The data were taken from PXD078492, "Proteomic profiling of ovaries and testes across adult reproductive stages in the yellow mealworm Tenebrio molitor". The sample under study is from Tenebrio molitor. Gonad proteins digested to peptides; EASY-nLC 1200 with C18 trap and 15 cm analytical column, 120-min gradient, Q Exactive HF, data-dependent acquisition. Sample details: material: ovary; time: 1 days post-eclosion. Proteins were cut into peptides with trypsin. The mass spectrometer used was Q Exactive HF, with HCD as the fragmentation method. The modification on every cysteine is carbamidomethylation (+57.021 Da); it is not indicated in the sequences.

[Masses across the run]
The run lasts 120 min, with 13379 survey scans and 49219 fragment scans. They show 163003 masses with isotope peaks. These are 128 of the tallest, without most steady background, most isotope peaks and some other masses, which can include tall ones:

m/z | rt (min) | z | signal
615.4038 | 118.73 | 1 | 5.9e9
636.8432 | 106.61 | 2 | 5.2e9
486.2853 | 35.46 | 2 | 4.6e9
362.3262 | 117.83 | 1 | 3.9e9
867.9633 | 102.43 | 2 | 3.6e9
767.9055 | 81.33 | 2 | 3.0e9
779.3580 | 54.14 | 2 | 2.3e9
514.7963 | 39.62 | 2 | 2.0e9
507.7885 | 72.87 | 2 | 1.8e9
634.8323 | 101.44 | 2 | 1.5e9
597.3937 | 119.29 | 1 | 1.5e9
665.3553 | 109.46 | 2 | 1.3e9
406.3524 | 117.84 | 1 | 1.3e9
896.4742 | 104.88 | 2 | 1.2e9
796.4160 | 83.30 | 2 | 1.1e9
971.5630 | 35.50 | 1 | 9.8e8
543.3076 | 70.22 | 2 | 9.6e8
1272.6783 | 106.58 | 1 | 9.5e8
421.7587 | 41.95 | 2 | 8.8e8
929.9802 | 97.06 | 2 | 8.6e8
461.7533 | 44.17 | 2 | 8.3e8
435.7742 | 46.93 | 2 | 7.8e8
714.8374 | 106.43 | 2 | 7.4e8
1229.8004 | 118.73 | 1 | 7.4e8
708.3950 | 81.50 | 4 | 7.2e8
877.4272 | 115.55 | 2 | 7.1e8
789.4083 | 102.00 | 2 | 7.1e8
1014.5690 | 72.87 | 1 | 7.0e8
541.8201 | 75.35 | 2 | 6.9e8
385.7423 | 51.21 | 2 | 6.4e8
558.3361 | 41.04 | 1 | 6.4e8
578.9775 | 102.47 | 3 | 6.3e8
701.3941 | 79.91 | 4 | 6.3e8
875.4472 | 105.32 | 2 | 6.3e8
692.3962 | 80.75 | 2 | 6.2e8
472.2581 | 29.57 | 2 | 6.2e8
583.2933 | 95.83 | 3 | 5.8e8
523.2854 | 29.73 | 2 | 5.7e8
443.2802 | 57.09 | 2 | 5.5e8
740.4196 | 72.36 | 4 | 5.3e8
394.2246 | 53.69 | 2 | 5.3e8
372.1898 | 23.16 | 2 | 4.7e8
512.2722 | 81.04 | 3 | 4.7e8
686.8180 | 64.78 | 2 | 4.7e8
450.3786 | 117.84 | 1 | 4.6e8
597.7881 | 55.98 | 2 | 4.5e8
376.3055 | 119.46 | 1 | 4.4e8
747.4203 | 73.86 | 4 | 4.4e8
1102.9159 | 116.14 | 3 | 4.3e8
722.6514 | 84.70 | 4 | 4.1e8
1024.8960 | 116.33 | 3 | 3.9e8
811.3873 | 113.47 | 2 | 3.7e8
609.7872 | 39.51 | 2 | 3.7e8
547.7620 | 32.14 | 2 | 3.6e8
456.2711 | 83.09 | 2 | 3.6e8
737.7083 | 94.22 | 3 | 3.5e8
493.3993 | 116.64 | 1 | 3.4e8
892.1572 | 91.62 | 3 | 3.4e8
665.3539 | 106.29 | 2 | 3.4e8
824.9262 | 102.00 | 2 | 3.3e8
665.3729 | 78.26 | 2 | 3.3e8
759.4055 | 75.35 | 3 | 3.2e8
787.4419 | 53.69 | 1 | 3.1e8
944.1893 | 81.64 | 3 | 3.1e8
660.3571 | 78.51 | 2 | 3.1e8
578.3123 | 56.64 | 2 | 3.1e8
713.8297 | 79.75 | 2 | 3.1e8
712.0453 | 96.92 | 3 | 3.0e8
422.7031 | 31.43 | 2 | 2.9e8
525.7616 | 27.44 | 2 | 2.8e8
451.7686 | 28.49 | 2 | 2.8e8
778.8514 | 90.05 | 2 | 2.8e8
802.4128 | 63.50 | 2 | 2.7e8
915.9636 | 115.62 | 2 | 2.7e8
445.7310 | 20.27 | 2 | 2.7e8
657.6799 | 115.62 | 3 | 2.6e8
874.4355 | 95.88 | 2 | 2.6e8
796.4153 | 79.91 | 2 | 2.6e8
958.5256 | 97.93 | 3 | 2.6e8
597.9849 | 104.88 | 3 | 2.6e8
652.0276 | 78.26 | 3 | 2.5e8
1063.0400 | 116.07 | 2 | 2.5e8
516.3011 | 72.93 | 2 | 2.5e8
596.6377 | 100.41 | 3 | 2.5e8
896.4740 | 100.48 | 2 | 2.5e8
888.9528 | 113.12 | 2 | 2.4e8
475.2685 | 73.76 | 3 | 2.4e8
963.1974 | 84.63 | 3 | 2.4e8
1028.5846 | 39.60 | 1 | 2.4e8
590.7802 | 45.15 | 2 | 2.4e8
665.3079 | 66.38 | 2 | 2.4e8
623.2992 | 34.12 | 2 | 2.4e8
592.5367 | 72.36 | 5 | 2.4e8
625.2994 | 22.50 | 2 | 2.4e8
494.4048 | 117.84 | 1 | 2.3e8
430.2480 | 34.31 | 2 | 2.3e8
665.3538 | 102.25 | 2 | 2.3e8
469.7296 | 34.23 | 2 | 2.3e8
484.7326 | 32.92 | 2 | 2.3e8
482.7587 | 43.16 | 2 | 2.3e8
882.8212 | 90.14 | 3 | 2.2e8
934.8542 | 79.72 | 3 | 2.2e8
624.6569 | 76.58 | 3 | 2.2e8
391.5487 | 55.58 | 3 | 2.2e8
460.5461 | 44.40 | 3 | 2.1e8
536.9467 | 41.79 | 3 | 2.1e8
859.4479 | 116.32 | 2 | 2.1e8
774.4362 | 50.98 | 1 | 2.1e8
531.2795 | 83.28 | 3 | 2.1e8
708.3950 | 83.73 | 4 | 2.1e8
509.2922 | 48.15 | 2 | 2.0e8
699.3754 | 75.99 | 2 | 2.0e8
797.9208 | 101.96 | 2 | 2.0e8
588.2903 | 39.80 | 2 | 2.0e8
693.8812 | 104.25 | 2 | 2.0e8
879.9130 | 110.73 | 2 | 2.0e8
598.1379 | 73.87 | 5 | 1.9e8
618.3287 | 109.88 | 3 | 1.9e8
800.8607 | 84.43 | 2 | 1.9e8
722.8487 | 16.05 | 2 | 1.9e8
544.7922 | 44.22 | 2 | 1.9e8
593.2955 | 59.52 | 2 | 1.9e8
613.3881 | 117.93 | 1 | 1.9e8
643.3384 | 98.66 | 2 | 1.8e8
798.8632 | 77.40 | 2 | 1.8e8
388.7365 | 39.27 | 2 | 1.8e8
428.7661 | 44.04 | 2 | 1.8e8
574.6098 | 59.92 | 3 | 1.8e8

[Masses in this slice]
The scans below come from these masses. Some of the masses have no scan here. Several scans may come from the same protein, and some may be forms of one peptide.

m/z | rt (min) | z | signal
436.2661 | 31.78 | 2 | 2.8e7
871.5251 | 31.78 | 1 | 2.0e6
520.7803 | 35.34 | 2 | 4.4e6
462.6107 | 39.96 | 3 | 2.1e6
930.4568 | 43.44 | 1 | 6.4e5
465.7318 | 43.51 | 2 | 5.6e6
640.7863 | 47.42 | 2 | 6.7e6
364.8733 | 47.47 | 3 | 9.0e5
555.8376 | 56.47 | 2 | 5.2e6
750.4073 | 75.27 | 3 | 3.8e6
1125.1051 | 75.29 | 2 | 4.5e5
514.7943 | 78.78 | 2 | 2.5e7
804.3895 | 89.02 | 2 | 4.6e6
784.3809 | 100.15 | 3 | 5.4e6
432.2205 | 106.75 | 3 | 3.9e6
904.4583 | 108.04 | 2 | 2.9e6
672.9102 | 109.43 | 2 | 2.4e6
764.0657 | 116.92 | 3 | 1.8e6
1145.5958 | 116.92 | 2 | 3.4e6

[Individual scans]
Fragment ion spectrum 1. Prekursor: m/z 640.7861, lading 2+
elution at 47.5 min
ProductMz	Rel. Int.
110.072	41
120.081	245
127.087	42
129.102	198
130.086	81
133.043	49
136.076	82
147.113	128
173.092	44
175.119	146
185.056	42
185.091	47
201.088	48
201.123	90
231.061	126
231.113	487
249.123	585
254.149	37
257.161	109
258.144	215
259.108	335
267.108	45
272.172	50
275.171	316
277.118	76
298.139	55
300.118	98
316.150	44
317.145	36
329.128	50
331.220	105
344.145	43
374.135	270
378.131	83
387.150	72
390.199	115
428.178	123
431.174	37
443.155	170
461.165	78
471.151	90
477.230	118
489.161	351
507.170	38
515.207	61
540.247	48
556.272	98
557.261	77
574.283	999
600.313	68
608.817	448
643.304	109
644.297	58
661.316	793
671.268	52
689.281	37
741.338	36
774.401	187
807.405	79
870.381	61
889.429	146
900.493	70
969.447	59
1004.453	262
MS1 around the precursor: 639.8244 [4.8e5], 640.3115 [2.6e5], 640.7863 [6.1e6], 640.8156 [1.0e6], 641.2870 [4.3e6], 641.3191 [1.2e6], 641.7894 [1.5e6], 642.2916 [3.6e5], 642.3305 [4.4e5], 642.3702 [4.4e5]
Peak labels: 147.11 (y1 +K), 275.17 (y2 +Q), 390.20 (y3 +D), 477.23 (y4 +S), 574.28 (y5 +P), 661.32 (y6 +S), 774.40 (y7 +L), 889.43 (y8 +D), 1004.45 (y9 +D), 277.12 (b2 +EF), 507.17 (b4 +DD), 129.10 (y1-H2O), 130.09 (y1-NH3), 257.16 (y2-H2O), 258.14 (y2-NH3), 556.27 (y5-H2O), 557.26 (y5-NH3), 643.30 (y6-H2O), 259.11 (b2-H2O), 374.14 (b3-H2O), 489.16 (b4-H2O), 689.28 (b6-H2O), 249.12 (a2), 185.09 (int SP), 201.12 (int LS), 231.06 (int DD), 298.14 (int DLS-H2O), 300.12 (int PSD), 316.15 (int DLS), 344.15 (int DDL), 378.13 (int FDD), 387.15 (int SPSD), 428.18 (int PSDQ), 431.17 (int DDLS), 120.08 (immonium F)
Putative IDs: {"EFDDLSPSDQK": 0.99}
From: Calcium-transporting ATPase sarcoplasmic/endoplasmic reticulum type (GEV33_013969, A0A8J6L6X5)

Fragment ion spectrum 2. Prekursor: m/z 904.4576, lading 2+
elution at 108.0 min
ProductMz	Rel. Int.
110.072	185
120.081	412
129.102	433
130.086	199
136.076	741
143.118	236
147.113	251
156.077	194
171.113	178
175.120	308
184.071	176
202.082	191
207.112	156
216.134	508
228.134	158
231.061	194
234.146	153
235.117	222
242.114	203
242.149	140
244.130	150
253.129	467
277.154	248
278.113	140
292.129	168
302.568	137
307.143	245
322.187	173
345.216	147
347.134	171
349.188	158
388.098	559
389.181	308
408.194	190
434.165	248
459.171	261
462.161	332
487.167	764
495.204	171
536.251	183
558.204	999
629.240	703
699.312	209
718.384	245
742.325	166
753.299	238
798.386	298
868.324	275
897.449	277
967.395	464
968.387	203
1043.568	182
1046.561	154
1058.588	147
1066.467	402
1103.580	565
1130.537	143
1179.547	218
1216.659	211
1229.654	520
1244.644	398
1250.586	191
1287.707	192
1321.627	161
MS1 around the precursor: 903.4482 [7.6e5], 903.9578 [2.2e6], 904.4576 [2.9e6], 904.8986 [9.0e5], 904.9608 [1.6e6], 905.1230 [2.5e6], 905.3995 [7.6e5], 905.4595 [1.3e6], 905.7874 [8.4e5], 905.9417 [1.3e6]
Peak labels: 175.12 (y1 +R), 1058.59 (y9), 1244.64 (y11 +GE), 207.11 (a2), 120.08 (immonium F)
Putative IDs: {"SFTDLGENDLELTVVR": 0.40}
From: Coiled-coil and C2 domain-containing protein 1-like (GEV33_009363, A0A8J6LBL6), if the peptide is right

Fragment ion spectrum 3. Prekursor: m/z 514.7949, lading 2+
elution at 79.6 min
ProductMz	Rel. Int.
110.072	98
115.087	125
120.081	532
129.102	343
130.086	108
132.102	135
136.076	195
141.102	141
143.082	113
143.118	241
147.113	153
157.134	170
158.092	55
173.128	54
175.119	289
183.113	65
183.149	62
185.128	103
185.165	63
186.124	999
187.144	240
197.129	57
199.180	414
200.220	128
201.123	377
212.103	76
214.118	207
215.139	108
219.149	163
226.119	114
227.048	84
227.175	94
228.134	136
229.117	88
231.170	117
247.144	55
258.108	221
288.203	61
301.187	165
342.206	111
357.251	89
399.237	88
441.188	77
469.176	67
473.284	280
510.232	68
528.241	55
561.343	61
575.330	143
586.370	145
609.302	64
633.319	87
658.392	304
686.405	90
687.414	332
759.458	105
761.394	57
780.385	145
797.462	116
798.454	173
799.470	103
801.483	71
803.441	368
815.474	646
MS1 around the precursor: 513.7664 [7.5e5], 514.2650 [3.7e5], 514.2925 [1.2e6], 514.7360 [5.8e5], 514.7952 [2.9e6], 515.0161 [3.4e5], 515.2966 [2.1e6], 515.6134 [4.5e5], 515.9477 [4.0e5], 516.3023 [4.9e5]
Peak labels: 147.11 (y1 +K), 561.34 (y5), 658.39 (y6 +P), 143.08 (b2 +AA), 258.11 (b3 +D), 129.10 (y1-H2O), 130.09 (y1-NH3), 115.09 (a2), 120.08 (immonium F)
Putative IDs: {"AADLPPLGFK": 0.65}
From: Alpha-mannosidase (GEV33_008853, A0A8J6L9T2), if the peptide is right

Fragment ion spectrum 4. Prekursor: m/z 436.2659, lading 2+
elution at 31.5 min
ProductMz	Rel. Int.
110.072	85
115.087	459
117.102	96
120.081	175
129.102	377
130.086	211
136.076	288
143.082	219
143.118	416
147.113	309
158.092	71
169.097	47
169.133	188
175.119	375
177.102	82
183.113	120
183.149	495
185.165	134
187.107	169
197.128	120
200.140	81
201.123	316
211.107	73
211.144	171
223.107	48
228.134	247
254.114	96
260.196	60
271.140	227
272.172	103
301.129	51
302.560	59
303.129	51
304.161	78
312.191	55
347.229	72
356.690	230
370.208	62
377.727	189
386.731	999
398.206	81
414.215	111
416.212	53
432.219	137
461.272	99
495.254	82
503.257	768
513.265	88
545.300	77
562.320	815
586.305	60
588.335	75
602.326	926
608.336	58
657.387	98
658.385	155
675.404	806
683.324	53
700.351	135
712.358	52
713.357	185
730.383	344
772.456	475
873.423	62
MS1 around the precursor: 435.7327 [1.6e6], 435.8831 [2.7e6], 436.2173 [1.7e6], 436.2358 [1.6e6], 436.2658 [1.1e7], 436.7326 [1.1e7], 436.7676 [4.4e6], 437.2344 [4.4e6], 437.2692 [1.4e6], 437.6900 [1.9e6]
Peak labels: 147.11 (y1 +K), 260.20 (y2 +L), 347.23 (y3 +S), 461.27 (y4 +N), 562.32 (y5 +T), 675.40 (y6 +L), 772.46 (y7 +P), 386.73 (y7(2+)), 197.13 (b2 +VP), 129.10 (y1-H2O), 130.09 (y1-NH3), 657.39 (y6-H2O), 377.73 (y7-H2O(2+)), 169.13 (a2), 303.13 (int TNS), 312.19 (int PLT), 416.21 (int LTNS), 513.27 (int PLTNS)
Putative IDs: {"VPLTNSLK": 0.99}
From: Calcium-transporting ATPase sarcoplasmic/endoplasmic reticulum type (GEV33_013969, A0A8J6L6X5)

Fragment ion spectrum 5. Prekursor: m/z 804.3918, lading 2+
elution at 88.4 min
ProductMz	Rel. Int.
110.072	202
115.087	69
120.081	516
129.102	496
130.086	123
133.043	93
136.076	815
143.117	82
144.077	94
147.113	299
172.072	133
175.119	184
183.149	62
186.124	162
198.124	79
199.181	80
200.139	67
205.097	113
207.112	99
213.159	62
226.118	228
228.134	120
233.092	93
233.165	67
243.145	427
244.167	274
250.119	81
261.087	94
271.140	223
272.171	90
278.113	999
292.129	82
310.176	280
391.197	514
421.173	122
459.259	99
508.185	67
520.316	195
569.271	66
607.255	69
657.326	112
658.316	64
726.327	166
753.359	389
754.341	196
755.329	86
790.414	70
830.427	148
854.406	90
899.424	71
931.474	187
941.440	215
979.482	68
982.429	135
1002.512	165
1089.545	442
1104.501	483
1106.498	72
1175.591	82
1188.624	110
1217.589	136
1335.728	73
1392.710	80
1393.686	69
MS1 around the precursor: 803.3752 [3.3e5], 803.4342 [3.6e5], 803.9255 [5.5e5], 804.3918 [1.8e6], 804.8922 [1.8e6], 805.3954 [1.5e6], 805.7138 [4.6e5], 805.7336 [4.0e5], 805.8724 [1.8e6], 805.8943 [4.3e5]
Peak labels: 147.11 (y1 +K), 569.27 (y4 +CYV), 753.36 (y6 +PS), 854.41 (y7 +T), 941.44 (y8 +S), 1104.50 (y9 +Y), 1217.59 (y10 +I), 278.11 (b2 +YN), 391.20 (b3 +L), 129.10 (y1-H2O), 130.09 (y1-NH3), 657.33 (y11-NH3(2+)), 261.09 (b2-NH3), 250.12 (a2), 508.19 (int PSCY), 607.26 (int PSCYV), 133.04 (immonium C(cam)), 136.08 (immonium Y)
Putative IDs: {"YNLIYSTPSCYVK": 0.98}
From: Alpha-mannosidase (GEV33_008853, A0A8J6L9T2)
Probable co-eluting peptide: FGTDVSATGNANLWR, 2+, precursor 804.89. Ions: 175.12 (y1), 205.10 (b2), 421.17 (b4), 830.43 (y7), 931.47 (y8), 1002.51 (y9), 1089.55 (y10)

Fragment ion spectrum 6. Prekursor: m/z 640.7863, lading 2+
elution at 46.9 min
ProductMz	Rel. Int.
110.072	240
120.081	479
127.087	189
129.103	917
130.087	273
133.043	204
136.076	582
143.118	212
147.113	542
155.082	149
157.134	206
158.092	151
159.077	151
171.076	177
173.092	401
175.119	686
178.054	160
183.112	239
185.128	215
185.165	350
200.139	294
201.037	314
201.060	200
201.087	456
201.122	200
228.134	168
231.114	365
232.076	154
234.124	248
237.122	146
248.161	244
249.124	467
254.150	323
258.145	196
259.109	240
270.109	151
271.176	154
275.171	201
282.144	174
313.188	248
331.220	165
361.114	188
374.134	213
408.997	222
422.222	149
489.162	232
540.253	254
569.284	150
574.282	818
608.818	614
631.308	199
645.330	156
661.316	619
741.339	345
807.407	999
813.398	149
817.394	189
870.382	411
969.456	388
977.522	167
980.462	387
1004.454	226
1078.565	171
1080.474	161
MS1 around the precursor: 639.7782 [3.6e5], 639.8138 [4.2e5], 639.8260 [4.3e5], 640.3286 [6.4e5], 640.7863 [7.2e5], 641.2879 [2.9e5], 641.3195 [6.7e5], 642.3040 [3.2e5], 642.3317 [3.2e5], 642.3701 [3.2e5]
The same precursor as scan 1. Shared peaks include that scan's y1, y2, y5, y6 and y9.
Peak labels: 147.11 (y1 +K), 275.17 (y2 +Q), 574.28 (y5 +PSD), 661.32 (y6 +S), 1004.45 (y9 +DDL), 129.10 (y1-H2O), 130.09 (y1-NH3), 258.15 (y2-NH3), 259.11 (b2-H2O), 374.13 (b3-H2O), 489.16 (b4-H2O), 249.12 (a2), 120.08 (immonium F)
Putative IDs: {"EFDDLSPSDQK": 0.99}
From: Calcium-transporting ATPase sarcoplasmic/endoplasmic reticulum type (GEV33_013969, A0A8J6L6X5)

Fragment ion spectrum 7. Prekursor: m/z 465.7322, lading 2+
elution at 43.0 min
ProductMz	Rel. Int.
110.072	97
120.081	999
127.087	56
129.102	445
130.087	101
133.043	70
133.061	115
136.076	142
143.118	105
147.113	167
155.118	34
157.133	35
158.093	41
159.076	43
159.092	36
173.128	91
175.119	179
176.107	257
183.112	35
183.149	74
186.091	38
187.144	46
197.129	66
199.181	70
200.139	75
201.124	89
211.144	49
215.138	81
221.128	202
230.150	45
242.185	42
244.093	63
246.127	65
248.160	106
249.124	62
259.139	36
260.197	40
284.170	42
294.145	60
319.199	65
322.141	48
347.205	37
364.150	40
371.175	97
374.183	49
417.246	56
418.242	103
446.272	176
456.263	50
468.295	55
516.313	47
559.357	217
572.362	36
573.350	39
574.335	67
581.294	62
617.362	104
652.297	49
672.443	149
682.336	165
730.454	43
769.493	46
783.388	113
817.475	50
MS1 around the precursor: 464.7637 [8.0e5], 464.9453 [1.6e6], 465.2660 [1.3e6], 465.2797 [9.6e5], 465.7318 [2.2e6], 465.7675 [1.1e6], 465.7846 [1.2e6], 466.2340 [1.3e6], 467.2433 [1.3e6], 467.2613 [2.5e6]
Peak labels: 147.11 (y1 +K), 248.16 (y2 +T), 319.20 (y3 +A), 581.29 (y5 +DF), 682.34 (y6 +T), 783.39 (y7 +T), 249.12 (b2 +FT), 129.10 (y1-H2O), 130.09 (y1-NH3), 230.15 (y2-H2O), 221.13 (a2), 364.15 (int TDF), 120.08 (immonium F)
Putative IDs: {"FTTDFATK": 0.99}
From: Alpha-mannosidase (GEV33_008853, A0A8J6L9T2)

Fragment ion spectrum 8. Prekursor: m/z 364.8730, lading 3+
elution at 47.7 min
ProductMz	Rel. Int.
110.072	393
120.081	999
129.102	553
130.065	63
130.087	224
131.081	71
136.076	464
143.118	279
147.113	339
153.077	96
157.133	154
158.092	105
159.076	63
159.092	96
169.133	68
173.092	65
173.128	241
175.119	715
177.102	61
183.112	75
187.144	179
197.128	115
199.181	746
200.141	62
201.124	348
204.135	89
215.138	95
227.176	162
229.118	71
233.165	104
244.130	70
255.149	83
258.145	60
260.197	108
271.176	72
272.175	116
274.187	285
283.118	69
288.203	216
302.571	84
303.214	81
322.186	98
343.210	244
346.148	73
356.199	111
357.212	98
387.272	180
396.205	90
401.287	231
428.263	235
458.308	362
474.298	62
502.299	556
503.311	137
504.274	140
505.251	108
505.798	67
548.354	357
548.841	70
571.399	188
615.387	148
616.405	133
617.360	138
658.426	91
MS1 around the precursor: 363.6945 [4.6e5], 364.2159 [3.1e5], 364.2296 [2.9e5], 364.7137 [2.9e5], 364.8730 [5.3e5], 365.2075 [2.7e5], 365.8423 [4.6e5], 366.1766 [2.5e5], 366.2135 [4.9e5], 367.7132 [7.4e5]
Peak labels: 175.12 (y1 +R), 274.19 (y2 +V), 387.27 (y3 +I), 474.30 (y4 +S), 258.15 (b2 +KE), 357.21 (b3 +V), 504.27 (b4 +F), 158.09 (y1-NH3), 244.13 (b4-NH3(2+)), 120.08 (immonium F)
Putative IDs: {"KEVFDSIVR": 0.99}
From: Calcium-transporting ATPase sarcoplasmic/endoplasmic reticulum type (GEV33_013969, A0A8J6L6X5)

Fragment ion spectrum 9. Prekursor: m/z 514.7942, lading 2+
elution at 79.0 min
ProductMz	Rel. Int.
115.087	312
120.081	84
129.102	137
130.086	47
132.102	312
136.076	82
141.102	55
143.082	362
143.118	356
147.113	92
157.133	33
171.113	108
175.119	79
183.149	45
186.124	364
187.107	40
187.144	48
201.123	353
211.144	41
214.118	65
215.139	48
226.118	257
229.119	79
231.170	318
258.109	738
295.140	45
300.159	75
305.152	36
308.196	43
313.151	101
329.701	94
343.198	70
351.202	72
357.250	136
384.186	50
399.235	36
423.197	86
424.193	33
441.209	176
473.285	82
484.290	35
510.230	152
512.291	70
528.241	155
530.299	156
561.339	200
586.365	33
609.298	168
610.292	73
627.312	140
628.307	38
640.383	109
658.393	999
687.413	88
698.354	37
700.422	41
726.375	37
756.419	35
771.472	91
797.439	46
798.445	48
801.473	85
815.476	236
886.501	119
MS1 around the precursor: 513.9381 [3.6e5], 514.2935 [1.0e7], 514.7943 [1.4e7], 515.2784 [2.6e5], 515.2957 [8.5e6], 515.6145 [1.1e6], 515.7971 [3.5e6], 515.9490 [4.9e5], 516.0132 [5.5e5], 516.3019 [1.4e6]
Peak labels: 147.11 (y1 +K), 351.20 (y3 +GF), 561.34 (y5 +PL), 658.39 (y6 +P), 329.70 (y6(2+)), 771.47 (y7 +L), 886.50 (y8 +D), 143.08 (b2 +AA), 258.11 (b3 +D), 129.10 (y1-H2O), 130.09 (y1-NH3), 115.09 (a2), 308.20 (int LPP), 512.29 (int PPLGF), 120.08 (immonium F)
Putative IDs: {"AADLPPLGFK": 0.90}
From: Alpha-mannosidase (GEV33_008853, A0A8J6L9T2)

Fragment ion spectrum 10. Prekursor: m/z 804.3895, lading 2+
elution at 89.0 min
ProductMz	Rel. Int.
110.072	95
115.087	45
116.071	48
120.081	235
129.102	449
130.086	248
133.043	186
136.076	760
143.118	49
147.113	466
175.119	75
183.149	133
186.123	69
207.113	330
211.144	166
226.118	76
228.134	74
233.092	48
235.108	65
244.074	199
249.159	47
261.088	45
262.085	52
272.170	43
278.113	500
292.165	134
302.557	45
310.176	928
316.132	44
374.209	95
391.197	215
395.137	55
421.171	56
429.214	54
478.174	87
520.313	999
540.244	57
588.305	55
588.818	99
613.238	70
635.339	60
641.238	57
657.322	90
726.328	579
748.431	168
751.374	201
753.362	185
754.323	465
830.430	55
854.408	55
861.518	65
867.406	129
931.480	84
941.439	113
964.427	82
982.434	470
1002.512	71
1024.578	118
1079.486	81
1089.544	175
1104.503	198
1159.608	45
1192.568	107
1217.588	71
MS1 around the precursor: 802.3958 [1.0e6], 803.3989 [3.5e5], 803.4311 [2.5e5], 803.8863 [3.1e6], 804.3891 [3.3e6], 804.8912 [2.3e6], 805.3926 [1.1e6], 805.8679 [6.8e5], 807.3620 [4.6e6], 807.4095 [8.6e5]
The same precursor as scan 5. Recurring here: that scan's b2, b3, y1, y6, y7, y8, y9 and y10.
Peak labels: 147.11 (y1 +K), 753.36 (y6), 854.41 (y7 +T), 941.44 (y8 +S), 1104.50 (y9 +Y), 1217.59 (y10 +I), 278.11 (b2 +YN), 391.20 (b3 +L), 129.10 (y1-H2O), 130.09 (y1-NH3), 657.32 (y11-NH3(2+)), 261.09 (b2-NH3), 133.04 (immonium C(cam)), 136.08 (immonium Y)
Putative IDs: {"YNLIYSTPSCYVK": 0.95}
From: Alpha-mannosidase (GEV33_008853, A0A8J6L9T2)

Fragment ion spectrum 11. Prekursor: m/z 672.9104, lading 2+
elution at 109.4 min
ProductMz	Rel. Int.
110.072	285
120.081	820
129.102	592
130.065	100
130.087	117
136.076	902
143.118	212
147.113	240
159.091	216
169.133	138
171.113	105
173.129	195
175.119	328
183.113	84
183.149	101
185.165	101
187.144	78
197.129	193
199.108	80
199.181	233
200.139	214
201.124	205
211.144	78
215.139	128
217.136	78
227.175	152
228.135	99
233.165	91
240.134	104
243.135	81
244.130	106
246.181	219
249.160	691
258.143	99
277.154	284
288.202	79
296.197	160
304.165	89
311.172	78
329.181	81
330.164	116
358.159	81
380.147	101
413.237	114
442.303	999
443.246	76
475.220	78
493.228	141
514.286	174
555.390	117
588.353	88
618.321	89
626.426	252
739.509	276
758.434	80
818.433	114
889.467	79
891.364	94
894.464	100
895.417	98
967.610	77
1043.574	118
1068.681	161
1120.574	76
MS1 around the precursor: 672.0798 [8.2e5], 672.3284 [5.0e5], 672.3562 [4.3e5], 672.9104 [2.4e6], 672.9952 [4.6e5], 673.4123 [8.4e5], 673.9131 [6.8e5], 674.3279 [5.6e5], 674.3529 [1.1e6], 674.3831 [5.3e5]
Peak labels: 147.11 (y1 +K), 246.18 (y2 +V), 442.30 (y4 +PV), 555.39 (y5 +I), 626.43 (y6 +A), 739.51 (y7 +L), 967.61 (y9 +DI), 1068.68 (y10 +T), 277.15 (b2 +IY), 493.23 (b4 +TD), 129.10 (y1-H2O), 130.09 (y1-NH3), 475.22 (b4-H2O), 249.16 (a2), 296.20 (int PVV), 330.16 (int TDI), 380.15 (int YTD), 413.24 (int DILA), 136.08 (immonium Y)
Putative IDs: {"IYTDILAIPVVK": 0.99}
From: Glutamate--tRNA ligase (GEV33_012149, A0A8J6H9C7)

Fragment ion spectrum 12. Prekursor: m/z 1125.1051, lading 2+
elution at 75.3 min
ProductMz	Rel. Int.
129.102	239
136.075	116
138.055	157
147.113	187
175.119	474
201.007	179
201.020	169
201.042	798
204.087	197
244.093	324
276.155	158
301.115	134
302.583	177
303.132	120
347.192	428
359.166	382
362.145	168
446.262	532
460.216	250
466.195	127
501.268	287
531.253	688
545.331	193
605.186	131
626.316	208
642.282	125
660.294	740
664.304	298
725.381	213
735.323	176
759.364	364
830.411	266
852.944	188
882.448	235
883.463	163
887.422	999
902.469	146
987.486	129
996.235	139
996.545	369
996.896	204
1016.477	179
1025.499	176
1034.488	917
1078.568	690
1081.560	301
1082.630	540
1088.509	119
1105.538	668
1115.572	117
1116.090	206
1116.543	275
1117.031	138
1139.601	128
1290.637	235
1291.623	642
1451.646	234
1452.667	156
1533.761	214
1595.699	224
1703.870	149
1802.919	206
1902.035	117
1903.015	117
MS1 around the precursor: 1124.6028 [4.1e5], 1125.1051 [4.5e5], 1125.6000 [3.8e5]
Peak labels: 147.11 (y1 +K), 276.16 (y2 +E), 347.19 (y3 +A), 446.26 (y4 +V), 545.33 (y5 +V), 303.13 (b4), 466.20 (b5 +Y), 882.45 (b8 +IFR), 1078.57 (b10 +PV), 1290.64 (b12 +PD), 1533.76 (b14 +KD), 1703.87 (b16 +AV), 1802.92 (b17 +V), 1902.04 (b18 +V), 129.10 (y1-H2O), 1116.09 (prec-NH3(2+)), 626.32 (int PDKDAV), 136.08 (immonium Y)
Putative IDs: {"SSGAYIFRPVPDKDAVVVAEK selected as M+1": 0.99}
From: Alpha-mannosidase (GEV33_008853, A0A8J6L9T2)

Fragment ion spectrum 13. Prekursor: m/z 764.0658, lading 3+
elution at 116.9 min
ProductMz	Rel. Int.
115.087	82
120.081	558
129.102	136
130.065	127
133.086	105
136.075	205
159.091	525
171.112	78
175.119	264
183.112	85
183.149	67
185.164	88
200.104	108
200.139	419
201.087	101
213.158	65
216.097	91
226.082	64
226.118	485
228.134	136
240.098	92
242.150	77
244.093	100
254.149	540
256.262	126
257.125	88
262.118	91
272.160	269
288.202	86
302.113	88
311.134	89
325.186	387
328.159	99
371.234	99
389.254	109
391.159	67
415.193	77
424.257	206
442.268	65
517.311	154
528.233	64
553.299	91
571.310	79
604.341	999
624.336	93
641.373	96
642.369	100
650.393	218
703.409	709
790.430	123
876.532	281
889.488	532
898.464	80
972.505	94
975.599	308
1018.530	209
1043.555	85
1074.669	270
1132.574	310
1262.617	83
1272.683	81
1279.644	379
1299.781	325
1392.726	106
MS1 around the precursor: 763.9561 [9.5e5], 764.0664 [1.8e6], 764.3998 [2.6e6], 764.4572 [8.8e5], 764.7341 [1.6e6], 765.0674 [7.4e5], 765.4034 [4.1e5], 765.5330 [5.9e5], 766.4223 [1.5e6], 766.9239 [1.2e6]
Peak labels: 175.12 (y1 +R), 288.20 (y2 +I), 389.25 (y3 +T), 517.31 (y4 +Q), 604.34 (y5 +S), 703.41 (y6 +V), 889.49 (y7 +W), 1018.53 (y8 +E), 1132.57 (y9 +N), 1279.64 (y10 +F), 1392.73 (y11 +I), 272.16 (b3 +GTI), 442.27 (b5 +VA), 571.31 (b6 +E), 898.46 (b9 +AQQ), 1262.62 (y10-NH3), 254.15 (b3-H2O), 424.26 (b5-H2O), 553.30 (b6-H2O), 624.34 (b7-H2O), 171.11 (int VA), 185.16 (int IV-CO), 200.10 (int AQ), 201.09 (int AE), 213.16 (int IV), 216.10 (int SQ), 226.08 (int NE-H2O), 242.15 (int QI), 244.09 (int NE), 257.13 (int QQ), 262.12 (int FN), 328.16 (int AQQ), 391.16 (int FNE), 120.08 (immonium F), 159.09 (immonium W)
Putative IDs: {"GTIVAEAQQIFNEWVSQTIR": 0.99}
From: Alpha-mannosidase (GEV33_008853, A0A8J6L9T2)
Probable co-eluting peptide: NIPQVVLSLFALGR, 2+, precursor 763.96. Ions: 228.13 (b2), 325.19 (b3), 876.53 (y8), 975.60 (y9), 1074.67 (y10), 1299.78 (y12)

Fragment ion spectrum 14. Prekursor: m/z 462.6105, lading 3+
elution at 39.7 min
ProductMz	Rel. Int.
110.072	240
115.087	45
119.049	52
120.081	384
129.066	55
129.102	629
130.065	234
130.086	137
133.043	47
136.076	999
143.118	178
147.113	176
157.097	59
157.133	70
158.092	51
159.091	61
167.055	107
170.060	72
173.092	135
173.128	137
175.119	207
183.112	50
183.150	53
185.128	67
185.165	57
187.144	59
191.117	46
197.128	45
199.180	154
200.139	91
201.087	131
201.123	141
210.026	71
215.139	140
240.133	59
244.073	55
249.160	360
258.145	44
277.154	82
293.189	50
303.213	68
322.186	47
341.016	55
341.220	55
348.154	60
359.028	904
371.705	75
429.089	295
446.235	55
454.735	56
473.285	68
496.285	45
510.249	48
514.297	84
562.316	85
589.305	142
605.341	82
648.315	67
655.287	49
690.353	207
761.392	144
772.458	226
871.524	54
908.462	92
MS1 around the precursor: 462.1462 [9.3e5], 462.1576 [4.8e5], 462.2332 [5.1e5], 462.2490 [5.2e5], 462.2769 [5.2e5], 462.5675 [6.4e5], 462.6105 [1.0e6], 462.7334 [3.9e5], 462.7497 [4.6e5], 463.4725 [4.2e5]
Peak labels: 147.11 (y1 +K), 562.32 (y5), 772.46 (y7 +PL), 871.52 (y8 +V), 157.10 (b2 +VG), 258.15 (b3 +T), 514.30 (b5 +QK), 130.09 (y1-NH3), 240.13 (b3-H2O), 496.29 (b5-H2O), 129.10 (a2)
Putative IDs: {"VGTQKVPLTNSLK selected as M+1": 0.90}
From: Calcium-transporting ATPase sarcoplasmic/endoplasmic reticulum type (GEV33_013969, A0A8J6L6X5)

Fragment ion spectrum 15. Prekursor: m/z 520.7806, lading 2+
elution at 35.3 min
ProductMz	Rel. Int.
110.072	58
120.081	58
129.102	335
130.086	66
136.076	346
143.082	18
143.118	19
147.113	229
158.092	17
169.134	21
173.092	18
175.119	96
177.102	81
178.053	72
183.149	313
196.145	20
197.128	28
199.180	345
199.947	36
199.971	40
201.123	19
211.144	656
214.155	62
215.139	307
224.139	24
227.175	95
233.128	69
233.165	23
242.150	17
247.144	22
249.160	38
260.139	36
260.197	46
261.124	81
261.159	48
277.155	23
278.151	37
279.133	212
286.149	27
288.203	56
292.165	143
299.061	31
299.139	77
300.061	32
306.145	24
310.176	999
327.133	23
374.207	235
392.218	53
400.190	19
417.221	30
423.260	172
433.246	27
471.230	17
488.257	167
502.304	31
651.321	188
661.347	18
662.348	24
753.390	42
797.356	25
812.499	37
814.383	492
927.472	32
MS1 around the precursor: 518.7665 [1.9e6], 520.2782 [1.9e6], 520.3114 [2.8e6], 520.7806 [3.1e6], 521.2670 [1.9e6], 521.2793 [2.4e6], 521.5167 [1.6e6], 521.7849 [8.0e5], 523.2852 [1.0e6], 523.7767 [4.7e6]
Peak labels: 175.12 (y1 +R), 417.22 (y3 +NQ), 488.26 (y4 +A), 651.32 (y5 +Y), 814.38 (y6 +Y), 927.47 (y7 +I), 227.18 (b2 +LI), 158.09 (y1-NH3), 286.15 (y2-NH3), 400.19 (y3-NH3), 471.23 (y4-NH3), 797.36 (y6-NH3), 199.18 (a2), 136.08 (immonium Y)
Putative IDs: {"LIYYANQR": 0.99}
From: Alpha-mannosidase (GEV33_008853, A0A8J6L9T2)

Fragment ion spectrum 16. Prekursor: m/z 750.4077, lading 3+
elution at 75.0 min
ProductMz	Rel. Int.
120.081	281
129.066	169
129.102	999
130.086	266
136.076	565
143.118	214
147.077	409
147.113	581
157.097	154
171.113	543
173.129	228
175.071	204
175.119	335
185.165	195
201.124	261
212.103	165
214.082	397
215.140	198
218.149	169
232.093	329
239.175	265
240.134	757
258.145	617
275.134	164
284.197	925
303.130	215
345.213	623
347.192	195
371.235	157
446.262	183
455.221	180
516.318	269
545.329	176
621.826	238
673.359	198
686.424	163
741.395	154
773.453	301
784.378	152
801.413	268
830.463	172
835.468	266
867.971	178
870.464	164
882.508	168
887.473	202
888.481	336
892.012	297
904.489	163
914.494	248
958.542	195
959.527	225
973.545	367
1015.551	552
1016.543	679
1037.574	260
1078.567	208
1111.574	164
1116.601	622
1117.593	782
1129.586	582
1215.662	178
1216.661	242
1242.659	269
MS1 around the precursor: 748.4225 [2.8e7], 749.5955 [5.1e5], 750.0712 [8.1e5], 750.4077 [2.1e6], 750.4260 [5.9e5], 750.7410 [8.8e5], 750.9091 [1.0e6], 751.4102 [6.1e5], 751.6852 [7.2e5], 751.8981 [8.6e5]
Peak labels: 147.11 (y1 +K), 347.19 (y3 +AE), 446.26 (y4 +V), 545.33 (y5 +V), 830.46 (y8 +DAV), 835.47 (y15(2+)), 892.01 (y16(2+) +I), 973.55 (y17(2+) +Y), 1037.57 (y19(2+) +GA), 175.07 (b2 +SS), 232.09 (b3 +G), 303.13 (b4 +A), 1078.57 (b10), 129.10 (y1-H2O), 130.09 (y1-NH3), 258.15 (y2-H2O), 214.08 (b3-H2O), 147.08 (a2), 275.13 (a4), 120.08 (immonium F), 136.08 (immonium Y)
Putative IDs: {"SSGAYIFRPVPDKDAVVVAEK selected as M+1": 0.99}
From: Alpha-mannosidase (GEV33_008853, A0A8J6L9T2)

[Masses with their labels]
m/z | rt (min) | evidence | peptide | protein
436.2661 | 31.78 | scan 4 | VPLTNSLK | Calcium-transporting ATPase sarcoplasmic/endoplasmic reticulum type (A0A8J6L6X5)
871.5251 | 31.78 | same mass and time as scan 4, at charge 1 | VPLTNSLK | Calcium-transporting ATPase sarcoplasmic/endoplasmic reticulum type (A0A8J6L6X5)
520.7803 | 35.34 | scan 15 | LIYYANQR | Alpha-mannosidase (A0A8J6L9T2)
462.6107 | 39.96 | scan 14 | VGTQKVPLTNSLK selected as M+1 | Calcium-transporting ATPase sarcoplasmic/endoplasmic reticulum type (A0A8J6L6X5)
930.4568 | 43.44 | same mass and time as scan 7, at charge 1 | FTTDFATK | Alpha-mannosidase (A0A8J6L9T2)
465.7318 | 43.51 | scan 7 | FTTDFATK | Alpha-mannosidase (A0A8J6L9T2)
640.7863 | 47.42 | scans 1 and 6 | EFDDLSPSDQK | Calcium-transporting ATPase sarcoplasmic/endoplasmic reticulum type (A0A8J6L6X5)
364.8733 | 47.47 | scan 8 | KEVFDSIVR | Calcium-transporting ATPase sarcoplasmic/endoplasmic reticulum type (A0A8J6L6X5)
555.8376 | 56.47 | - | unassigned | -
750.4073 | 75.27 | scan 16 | SSGAYIFRPVPDKDAVVVAEK selected as M+1 | Alpha-mannosidase (A0A8J6L9T2)
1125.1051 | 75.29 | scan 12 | SSGAYIFRPVPDKDAVVVAEK selected as M+1 | Alpha-mannosidase (A0A8J6L9T2)
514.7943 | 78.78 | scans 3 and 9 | AADLPPLGFK | Alpha-mannosidase (A0A8J6L9T2)
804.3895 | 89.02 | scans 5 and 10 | YNLIYSTPSCYVK | Alpha-mannosidase (A0A8J6L9T2)
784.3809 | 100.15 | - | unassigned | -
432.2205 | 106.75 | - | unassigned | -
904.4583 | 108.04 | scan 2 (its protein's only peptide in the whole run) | SFTDLGENDLELTVVR (only a guess) | Coiled-coil and C2 domain-containing protein 1-like (A0A8J6LBL6), if the peptide is right (rests on one peptide)
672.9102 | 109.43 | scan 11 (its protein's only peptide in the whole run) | IYTDILAIPVVK | Glutamate--tRNA ligase (A0A8J6H9C7) (rests on one peptide)
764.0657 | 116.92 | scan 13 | GTIVAEAQQIFNEWVSQTIR | Alpha-mannosidase (A0A8J6L9T2)
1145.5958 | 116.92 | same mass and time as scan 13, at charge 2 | GTIVAEAQQIFNEWVSQTIR | Alpha-mannosidase (A0A8J6L9T2)

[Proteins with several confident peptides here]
- Scans 1, 4, 6, 8 and 14: 4 peptides of Calcium-transporting ATPase sarcoplasmic/endoplasmic reticulum type (GEV33_013969, A0A8J6L6X5). These scans cover residues 37-49, 112-120 and 164-174 of its 1095 residues.
- Scans 5, 7, 9, 10, 12, 13, 15 and 16: 6 peptides of Alpha-mannosidase (GEV33_008853, A0A8J6L9T2). These scans cover residues 309-316, 323-335, 554-563, 633-653, 661-680 and 711-718 of its 1089 residues. Scan 3 may belong here too.